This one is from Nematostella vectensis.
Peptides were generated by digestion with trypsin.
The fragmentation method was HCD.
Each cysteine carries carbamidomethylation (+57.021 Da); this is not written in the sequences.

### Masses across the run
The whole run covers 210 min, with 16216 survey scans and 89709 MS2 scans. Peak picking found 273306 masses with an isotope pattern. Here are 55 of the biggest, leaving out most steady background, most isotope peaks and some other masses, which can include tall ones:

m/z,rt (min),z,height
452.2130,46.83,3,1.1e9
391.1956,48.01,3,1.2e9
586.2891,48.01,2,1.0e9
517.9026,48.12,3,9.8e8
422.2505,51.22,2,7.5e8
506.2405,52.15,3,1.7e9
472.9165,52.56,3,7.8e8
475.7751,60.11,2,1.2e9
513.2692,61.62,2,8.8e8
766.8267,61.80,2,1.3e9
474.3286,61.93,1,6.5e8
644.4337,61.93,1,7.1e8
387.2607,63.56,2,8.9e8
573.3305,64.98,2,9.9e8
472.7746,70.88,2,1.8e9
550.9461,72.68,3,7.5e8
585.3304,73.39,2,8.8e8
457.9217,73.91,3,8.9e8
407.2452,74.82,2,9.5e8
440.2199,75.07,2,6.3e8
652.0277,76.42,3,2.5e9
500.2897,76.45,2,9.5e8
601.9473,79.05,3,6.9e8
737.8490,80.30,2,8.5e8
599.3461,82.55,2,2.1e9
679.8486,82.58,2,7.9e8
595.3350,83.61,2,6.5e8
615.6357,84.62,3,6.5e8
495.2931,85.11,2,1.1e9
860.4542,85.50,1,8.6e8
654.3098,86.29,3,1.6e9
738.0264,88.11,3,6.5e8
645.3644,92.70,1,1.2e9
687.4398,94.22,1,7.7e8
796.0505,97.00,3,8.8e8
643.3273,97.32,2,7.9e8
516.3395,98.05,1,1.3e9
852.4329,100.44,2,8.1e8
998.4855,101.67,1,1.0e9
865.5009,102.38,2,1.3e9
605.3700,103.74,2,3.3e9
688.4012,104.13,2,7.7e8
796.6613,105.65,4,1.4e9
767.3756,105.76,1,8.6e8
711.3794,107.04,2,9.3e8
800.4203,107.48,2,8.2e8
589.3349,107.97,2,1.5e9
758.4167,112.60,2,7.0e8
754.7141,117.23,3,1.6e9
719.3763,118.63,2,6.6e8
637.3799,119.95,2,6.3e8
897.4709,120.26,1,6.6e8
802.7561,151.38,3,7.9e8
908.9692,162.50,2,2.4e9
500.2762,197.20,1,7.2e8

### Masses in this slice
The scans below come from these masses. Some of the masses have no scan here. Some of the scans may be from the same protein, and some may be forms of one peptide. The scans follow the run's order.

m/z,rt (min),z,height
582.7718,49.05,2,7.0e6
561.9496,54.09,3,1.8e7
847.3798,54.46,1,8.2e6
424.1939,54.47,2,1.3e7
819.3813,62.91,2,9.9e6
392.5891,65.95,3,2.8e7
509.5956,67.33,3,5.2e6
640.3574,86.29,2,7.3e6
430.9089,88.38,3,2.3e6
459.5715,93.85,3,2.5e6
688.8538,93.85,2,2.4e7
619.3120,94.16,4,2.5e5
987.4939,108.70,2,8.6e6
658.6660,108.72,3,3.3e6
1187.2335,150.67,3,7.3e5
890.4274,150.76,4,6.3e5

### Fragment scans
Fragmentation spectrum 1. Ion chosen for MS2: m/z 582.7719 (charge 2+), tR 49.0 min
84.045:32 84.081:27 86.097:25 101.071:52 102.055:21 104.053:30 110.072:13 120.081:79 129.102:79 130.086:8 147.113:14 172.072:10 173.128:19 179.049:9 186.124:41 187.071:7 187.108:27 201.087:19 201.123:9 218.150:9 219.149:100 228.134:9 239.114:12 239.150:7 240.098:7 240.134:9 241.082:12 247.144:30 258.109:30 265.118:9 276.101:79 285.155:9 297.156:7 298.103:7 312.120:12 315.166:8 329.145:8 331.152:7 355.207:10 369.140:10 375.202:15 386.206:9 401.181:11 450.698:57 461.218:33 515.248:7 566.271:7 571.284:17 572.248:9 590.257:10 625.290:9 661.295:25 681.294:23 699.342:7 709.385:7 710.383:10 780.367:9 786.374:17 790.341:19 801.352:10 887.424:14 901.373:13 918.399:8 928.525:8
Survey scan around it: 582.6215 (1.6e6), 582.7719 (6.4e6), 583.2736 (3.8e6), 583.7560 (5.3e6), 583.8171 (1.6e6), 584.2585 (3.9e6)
Identified fragments: imm. E-H2O = 84.045 | imm. K-NH3 = 84.081 | imm. Q = 101.071 | imm. E = 102.055 | imm. F = 120.081 | y1 = 179.049 | a2 = 219.149 | internal AEG-H2O = 240.098 | b2 = 247.144 | internal AEG = 258.109 | y2 = 276.101 | internal EGK-H2O = 297.156 | internal EGK = 315.166 | internal QEA = 329.145 | y6^2 = 331.152 | b3 = 375.202 | internal AEGK = 386.206 | y8-H2O^2 = 450.698 | y4 = 461.218 | y5-H2O = 572.248 | y5 = 590.257 | y6 = 661.295 | y7 = 790.341 | y8-NH3 = 901.373 | y8 = 918.399
Proposed peptide: FVQEAEGKPC
Conf.: 99%

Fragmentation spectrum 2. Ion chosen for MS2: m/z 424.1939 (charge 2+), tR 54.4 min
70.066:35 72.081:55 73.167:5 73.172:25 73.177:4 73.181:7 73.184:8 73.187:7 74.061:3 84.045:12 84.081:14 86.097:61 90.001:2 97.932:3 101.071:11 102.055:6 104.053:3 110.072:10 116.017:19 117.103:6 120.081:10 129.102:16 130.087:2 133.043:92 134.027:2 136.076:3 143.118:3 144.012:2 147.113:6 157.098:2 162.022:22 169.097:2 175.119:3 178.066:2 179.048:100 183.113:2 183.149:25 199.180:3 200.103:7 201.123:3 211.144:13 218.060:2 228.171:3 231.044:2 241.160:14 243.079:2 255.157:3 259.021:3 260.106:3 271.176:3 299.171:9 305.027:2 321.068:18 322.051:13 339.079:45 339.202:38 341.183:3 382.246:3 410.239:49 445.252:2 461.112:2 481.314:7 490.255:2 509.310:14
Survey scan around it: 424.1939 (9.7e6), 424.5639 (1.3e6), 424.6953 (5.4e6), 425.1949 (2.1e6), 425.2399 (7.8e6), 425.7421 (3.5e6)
Identified fragments: imm. P = 70.066 | imm. V = 72.081 | imm. Q-NH3 = 84.045 | imm. L/I = 86.097 | imm. Q = 101.071 | imm. C(cam) = 133.043 | y1 = 179.048 | a2 = 183.149 | internal QA = 200.103 | b2 = 211.144 | internal VC = 260.106 | internal QAV = 299.171 | y2-H2O = 321.068 | y2 = 339.079 | b3 = 339.202 | a4 = 382.246 | b4 = 410.239 | a5 = 481.314 | b5 = 509.310
Proposed peptide: PIQAVCC
Conf.: 95%

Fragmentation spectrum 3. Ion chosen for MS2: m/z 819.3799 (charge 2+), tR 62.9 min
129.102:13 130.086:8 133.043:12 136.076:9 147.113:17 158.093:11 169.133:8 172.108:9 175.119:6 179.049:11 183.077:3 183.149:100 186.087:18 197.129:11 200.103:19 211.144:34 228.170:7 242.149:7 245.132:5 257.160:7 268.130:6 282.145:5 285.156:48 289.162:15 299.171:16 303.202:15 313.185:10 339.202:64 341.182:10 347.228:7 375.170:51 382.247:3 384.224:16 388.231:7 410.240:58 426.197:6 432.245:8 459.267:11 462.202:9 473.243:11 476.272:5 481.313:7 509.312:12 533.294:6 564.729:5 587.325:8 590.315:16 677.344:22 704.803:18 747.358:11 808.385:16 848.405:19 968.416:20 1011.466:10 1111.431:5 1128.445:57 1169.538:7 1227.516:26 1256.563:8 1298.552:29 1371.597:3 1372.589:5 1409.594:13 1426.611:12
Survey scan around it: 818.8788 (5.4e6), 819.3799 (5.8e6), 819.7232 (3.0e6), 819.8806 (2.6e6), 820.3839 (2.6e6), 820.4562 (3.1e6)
Identified fragments: y1-H2O = 129.102 | y1-NH3 = 130.086 | imm. C(cam) = 133.043 | y1 = 147.113 | internal QA-CO = 172.108 | a2 = 183.149 | internal QA = 200.103 | b2 = 211.144 | y2-H2O = 228.170 | internal IQ = 242.149 | internal QAV = 299.171 | y3 = 303.202 | internal IQA = 313.185 | b3 = 339.202 | a4 = 382.247 | b4 = 410.240 | y4 = 432.245 | a5 = 481.313 | b5 = 509.312 | y5 = 533.294 | y10^2 = 564.729 | y6 = 590.315 | y7 = 677.344 | y13-H2O^2 = 704.803 | y8 = 808.385 | y9 = 968.416 | y10-NH3 = 1111.431 | y10 = 1128.445 | y11 = 1227.516 | y12 = 1298.552 | y13-NH3 = 1409.594 | y13 = 1426.611
Proposed peptide: PIQAVCCMSGTEGVK at M+1
Conf.: 99%

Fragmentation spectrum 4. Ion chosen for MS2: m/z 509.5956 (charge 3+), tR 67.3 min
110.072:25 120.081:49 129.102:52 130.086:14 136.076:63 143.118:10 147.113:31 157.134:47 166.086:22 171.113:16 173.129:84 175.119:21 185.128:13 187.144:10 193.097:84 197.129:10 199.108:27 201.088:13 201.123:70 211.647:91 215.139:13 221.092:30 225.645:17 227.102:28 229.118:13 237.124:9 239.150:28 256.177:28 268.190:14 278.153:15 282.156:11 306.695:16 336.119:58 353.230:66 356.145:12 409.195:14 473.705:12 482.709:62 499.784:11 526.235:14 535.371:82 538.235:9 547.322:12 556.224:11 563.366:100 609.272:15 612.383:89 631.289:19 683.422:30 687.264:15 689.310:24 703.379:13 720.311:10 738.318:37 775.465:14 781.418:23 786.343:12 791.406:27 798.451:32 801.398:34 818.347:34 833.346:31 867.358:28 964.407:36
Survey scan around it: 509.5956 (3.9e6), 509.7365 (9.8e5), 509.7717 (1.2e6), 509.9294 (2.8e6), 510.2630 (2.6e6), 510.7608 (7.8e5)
Identified fragments: b2-NH3^2 = 120.081 | y1-H2O = 129.102 | y1-NH3 = 130.086 | y1 = 147.113 | b4^2 = 225.645 | b2-NH3 = 239.150 | b2 = 256.177 | y2 = 278.153 | b3 = 353.230 | internal PEE = 356.145 | y3 = 409.195 | y8-H2O^2 = 473.705 | y8^2 = 482.709 | a5 = 535.371 | y4 = 538.235 | internal PEEAE = 556.224 | b5 = 563.366 | y5 = 609.272 | internal PEEAEM = 687.264 | y6-H2O = 720.311 | y6 = 738.318 | y7 = 867.358 | y8 = 964.407
Proposed peptide: VRPPLPEEAEMMK
Conf.: 99%

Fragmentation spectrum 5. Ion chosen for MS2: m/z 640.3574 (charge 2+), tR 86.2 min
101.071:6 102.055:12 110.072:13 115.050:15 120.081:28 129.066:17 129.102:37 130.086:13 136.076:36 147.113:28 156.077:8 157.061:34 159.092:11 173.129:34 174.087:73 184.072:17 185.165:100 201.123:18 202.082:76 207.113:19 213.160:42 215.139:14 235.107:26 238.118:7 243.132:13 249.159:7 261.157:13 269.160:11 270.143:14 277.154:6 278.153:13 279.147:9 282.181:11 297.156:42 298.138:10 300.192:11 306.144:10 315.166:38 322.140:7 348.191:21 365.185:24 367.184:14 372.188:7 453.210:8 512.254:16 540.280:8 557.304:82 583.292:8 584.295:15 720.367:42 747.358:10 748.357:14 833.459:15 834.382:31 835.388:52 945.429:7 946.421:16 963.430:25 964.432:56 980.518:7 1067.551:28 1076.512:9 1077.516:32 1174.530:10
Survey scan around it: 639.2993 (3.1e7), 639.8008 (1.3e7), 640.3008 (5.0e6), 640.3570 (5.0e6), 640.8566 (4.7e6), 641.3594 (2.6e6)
Identified fragments: imm. Q = 101.071 | imm. F = 120.081 | y1-H2O = 129.102 | y1-NH3 = 130.086 | imm. Y = 136.076 | y1 = 147.113 | a2 = 185.165 | b2 = 213.160 | y2 = 261.157 | b3-H2O = 282.181 | internal PAQ = 297.156 | b3 = 300.192 | internal SFL = 348.191 | y3-NH3 = 372.188 | y5-NH3 = 540.280 | y5 = 557.304 | y6 = 720.367 | y7 = 833.459 | y8 = 980.518 | y9 = 1067.551
Proposed peptide: LVSFLYPAQNK
Conf.: 99%

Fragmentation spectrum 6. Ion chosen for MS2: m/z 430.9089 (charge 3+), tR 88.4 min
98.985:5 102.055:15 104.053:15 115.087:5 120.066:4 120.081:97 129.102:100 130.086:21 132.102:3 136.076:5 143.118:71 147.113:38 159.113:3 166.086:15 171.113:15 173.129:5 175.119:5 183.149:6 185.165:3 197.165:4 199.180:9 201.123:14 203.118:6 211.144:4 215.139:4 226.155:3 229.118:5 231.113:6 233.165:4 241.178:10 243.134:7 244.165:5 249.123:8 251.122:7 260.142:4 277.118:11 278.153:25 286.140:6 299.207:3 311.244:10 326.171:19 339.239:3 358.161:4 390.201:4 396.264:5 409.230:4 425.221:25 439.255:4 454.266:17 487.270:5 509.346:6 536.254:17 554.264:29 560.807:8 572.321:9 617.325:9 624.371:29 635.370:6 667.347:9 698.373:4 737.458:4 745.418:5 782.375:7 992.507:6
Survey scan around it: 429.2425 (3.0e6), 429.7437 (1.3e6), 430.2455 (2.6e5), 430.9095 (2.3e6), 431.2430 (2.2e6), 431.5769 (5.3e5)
Identified fragments: imm. F = 120.081 | y1 = 175.119 | y8^2 = 487.270 | y10^2 = 572.321 | y5 = 617.325 | y6 = 745.418
Proposed peptide: FGIDLKDDVIR
Conf.: 99%

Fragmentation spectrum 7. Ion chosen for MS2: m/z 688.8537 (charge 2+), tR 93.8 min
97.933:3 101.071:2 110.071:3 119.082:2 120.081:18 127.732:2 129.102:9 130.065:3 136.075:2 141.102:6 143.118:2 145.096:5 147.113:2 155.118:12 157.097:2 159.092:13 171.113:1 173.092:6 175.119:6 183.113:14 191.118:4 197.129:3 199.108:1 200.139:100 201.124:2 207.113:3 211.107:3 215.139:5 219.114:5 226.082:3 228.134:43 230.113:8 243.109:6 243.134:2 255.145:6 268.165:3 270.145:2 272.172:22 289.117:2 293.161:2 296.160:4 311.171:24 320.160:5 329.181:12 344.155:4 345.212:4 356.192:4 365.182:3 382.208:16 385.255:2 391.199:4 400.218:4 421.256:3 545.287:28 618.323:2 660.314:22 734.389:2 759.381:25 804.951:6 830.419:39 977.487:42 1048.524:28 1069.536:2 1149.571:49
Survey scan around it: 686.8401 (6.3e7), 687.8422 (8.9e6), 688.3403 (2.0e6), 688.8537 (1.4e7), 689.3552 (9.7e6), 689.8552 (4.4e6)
Identified fragments: imm. F = 120.081 | internal AV-CO = 143.118 | internal TA-CO = 145.096 | internal AV = 171.113 | internal TA = 173.092 | y1 = 175.119 | internal AF-CO = 191.118 | internal IT-H2O = 197.129 | a2 = 200.139 | b2-NH3 = 211.107 | internal IT = 215.139 | internal AF = 219.114 | b2 = 228.134 | y2-NH3 = 255.145 | y2 = 272.172 | b3-H2O = 311.171 | internal TAF = 320.160 | b3 = 329.181 | b4-H2O = 382.208 | y3 = 385.255 | internal TAFA = 391.199 | b4 = 400.218 | y4 = 545.287 | b6 = 618.323 | y5 = 660.314 | y6 = 759.381 | y7 = 830.419 | y8 = 977.487 | y9 = 1048.524 | y10 = 1149.571
Proposed peptide: NITAFAVDCIPR
Conf.: 99%

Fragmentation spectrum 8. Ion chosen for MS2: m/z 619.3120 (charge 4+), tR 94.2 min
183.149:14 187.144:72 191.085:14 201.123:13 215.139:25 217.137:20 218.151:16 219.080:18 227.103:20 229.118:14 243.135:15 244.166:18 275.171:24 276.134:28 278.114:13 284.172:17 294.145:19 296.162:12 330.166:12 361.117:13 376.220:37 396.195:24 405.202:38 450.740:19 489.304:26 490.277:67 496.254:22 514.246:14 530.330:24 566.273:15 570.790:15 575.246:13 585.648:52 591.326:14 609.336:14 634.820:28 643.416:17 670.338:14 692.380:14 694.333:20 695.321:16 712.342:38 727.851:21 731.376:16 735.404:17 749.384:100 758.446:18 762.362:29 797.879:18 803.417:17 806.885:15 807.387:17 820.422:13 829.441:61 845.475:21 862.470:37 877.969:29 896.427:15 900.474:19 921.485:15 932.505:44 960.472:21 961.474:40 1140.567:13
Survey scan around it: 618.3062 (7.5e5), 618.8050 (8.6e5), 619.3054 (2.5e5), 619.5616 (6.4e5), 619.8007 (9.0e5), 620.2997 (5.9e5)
Identified fragments: y2-NH3 = 201.123 | y2 = 218.151 | y3 = 275.171 | y4 = 376.220 | y5 = 489.304 | b9^2 = 514.246 | b10^2 = 570.790 | b11^2 = 634.820 | b12^2 = 670.338 | b13^2 = 727.851 | y7-H2O = 731.376 | y7 = 749.384 | b14-H2O^2 = 762.362 | b15-H2O^2 = 797.879 | b15^2 = 806.885 | b15^2 M+1 = 807.387 | y8 = 862.470 | b10 = 1140.567
Proposed peptide: MKIEGTHTEIQADSAIEMLTGAK
Conf.: 99%
Likely also present: QVHAFEPLSSDLAQIAK [z=3] - y5 = 530.330 | y6 = 643.416 | b6 = 712.342 | y7 = 758.446 | y8 = 845.475 | y9 = 932.505

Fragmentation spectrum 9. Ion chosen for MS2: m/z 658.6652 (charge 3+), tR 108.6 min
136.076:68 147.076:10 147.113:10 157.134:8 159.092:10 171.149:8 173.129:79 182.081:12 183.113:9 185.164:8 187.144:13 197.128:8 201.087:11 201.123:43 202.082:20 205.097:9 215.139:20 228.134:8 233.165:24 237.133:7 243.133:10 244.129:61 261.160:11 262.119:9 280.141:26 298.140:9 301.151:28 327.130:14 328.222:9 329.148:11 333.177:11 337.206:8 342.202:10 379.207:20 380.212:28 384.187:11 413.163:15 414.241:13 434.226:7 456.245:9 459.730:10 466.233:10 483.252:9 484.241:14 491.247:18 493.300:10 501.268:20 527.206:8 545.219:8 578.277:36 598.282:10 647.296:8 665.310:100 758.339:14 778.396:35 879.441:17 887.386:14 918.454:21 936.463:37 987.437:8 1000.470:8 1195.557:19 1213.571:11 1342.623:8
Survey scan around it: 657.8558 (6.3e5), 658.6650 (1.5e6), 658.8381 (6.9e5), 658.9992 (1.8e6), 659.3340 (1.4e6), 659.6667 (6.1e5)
Identified fragments: imm. Y = 136.076 | y1 = 147.113 | a2 = 173.129 | b2-H2O = 183.113 | internal TL-CO = 187.144 | internal TL-H2O = 197.128 | b2 = 201.123 | internal SN = 202.082 | internal FG = 205.097 | internal TL = 215.139 | internal LF-CO = 233.165 | internal LF = 261.160 | internal FGG = 262.119 | internal SNV = 301.151 | y3 = 333.177 | b4-H2O = 384.187 | y4 = 434.226 | y10-H2O^2 = 459.730 | b5-H2O = 483.252 | b5-NH3 = 484.241 | y5 = 491.247 | b5 = 501.268 | y6 = 578.277 | y13-H2O^2 = 598.282 | y7-H2O = 647.296 | y7 = 665.310 | y8 = 778.396 | y9 = 879.441 | y10-H2O = 918.454 | y10 = 936.463 | y13-H2O = 1195.557 | y13 = 1213.571 | y14-H2O = 1342.623
Proposed peptide: SLSNVLFGGYGTLSSGTGEK
Conf.: 99%

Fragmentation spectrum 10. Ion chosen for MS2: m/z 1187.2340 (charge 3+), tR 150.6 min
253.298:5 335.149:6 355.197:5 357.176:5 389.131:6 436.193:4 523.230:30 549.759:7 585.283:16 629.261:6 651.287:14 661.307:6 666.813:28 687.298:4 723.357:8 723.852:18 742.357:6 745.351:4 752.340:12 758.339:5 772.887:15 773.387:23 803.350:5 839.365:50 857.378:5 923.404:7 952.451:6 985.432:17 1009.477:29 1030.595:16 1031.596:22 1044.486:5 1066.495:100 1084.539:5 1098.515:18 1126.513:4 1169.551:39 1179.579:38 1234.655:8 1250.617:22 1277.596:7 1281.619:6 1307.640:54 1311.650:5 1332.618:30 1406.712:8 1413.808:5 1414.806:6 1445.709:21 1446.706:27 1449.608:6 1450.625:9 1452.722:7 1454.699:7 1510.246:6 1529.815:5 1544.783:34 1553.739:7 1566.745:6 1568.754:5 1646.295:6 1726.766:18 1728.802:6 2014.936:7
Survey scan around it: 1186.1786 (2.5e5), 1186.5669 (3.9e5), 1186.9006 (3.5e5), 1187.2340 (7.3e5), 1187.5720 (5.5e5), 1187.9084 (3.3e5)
Identified fragments: y2 = 335.149 | internal IDQ = 357.176 | y3 = 436.193 | y4 = 523.230 | b10^2 = 549.759 | b11^2 = 585.283 | b6 = 629.261 | y5 = 651.287 | b12^2 = 666.813 | b13^2 = 723.357 | b7 = 742.357 | y6 = 752.340 | b14^2 = 772.887 | b14^2 M+1 = 773.387 | y7 = 839.365 | b8 = 857.378 | y8 = 952.451 | b9 = 985.432 | y9 = 1009.477 | y10 = 1066.495 | b10 = 1098.515 | b11 = 1169.551 | y11 = 1179.579 | y12 = 1250.617 | y13 = 1307.640 | b12 = 1332.618 | y14 = 1406.712 | b13 = 1445.709 | b13 M+1 = 1446.706 | b14 = 1544.783 | y15 = 1566.745 | y16 = 1726.766
Proposed peptide: HAGYAEIDQLAYLVSSLCCVGALGGLSTQSTCR at M+2
Conf.: 99%

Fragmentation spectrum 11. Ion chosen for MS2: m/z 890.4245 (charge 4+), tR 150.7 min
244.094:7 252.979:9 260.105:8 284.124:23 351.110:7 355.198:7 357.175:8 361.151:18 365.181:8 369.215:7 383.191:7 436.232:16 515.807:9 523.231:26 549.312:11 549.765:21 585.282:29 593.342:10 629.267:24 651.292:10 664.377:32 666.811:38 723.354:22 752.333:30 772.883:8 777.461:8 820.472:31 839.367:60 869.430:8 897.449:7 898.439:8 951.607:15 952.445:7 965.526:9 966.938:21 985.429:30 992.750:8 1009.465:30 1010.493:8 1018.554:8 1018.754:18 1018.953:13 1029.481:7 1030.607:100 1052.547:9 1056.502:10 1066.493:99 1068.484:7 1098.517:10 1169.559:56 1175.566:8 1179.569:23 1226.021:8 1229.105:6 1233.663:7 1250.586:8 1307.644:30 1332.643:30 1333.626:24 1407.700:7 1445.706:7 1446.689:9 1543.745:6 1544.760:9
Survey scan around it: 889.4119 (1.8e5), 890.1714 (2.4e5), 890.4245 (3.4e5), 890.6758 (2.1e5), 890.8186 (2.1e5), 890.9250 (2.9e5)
Identified fragments: internal DQ = 244.094 | internal CV = 260.105 | internal IDQ = 357.175 | internal SLC = 361.151 | y4 = 523.231 | b10^2 = 549.765 | b11^2 = 585.282 | b6 = 629.267 | y5 = 651.292 | b12^2 = 666.811 | b13^2 = 723.354 | y6 = 752.333 | b14^2 = 772.883 | y7 = 839.367 | y8 = 952.445 | b9 = 985.429 | y9 = 1009.465 | y10 = 1066.493 | b10 = 1098.517 | b11 = 1169.559 | y11 = 1179.569 | y13 = 1307.644 | b12 = 1332.643 | b13 = 1445.706 | b14 = 1544.760
Proposed peptide: HAGYAEIDQLAYLVSSLCCVGALGGLSTQSTCR at M+1
Conf.: 99%

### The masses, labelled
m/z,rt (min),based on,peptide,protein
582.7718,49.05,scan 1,FVQEAEGKPC,Superoxide dismutase [Cu-Zn] (A7S2P2)
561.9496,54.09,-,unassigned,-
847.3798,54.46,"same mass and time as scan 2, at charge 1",PIQAVCC,Superoxide dismutase [Cu-Zn] (A7S2P2)
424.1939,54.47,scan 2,PIQAVCC,Superoxide dismutase [Cu-Zn] (A7S2P2)
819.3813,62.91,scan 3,PIQAVCCMSGTEGVK at M+1,Superoxide dismutase [Cu-Zn] (A7S2P2)
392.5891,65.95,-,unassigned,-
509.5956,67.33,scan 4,VRPPLPEEAEMMK,"NAD(P) transhydrogenase, mitochondrial (A7SEI9)"
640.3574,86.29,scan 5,LVSFLYPAQNK,"NAD(P) transhydrogenase, mitochondrial (A7SEI9)"
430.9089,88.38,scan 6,FGIDLKDDVIR,"NAD(P) transhydrogenase, mitochondrial (A7SEI9)"
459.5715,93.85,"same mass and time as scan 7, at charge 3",NITAFAVDCIPR,"NAD(P) transhydrogenase, mitochondrial (A7SEI9)"
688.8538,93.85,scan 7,NITAFAVDCIPR,"NAD(P) transhydrogenase, mitochondrial (A7SEI9)"
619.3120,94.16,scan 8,MKIEGTHTEIQADSAIEMLTGAK,"NAD(P) transhydrogenase, mitochondrial (A7SEI9)"
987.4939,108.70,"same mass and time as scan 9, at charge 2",SLSNVLFGGYGTLSSGTGEK,"NAD(P) transhydrogenase, mitochondrial (A7SEI9)"
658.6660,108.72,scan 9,SLSNVLFGGYGTLSSGTGEK,"NAD(P) transhydrogenase, mitochondrial (A7SEI9)"
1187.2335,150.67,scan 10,HAGYAEIDQLAYLVSSLCCVGALGGLSTQSTCR at M+2,"NAD(P) transhydrogenase, mitochondrial (A7SEI9)"
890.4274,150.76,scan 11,HAGYAEIDQLAYLVSSLCCVGALGGLSTQSTCR at M+1,"NAD(P) transhydrogenase, mitochondrial (A7SEI9)"

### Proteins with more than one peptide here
- Scans 1, 2 and 3: 3 peptides of Superoxide dismutase [Cu-Zn] (NEMVEDRAFT_v1g165732, A7S2P2). These scans cover residues 2-16 and 21-30 of its 156 residues.
- Scans 4, 5, 6, 7, 8, 9, 10 and 11: 7 peptides of NAD(P) transhydrogenase, mitochondrial (NEMVEDRAFT_v1g211039, A7SEI9). These scans cover residues 65-77, 82-92, 102-113, 337-347, 531-563 and 801-843 of its 1005 residues.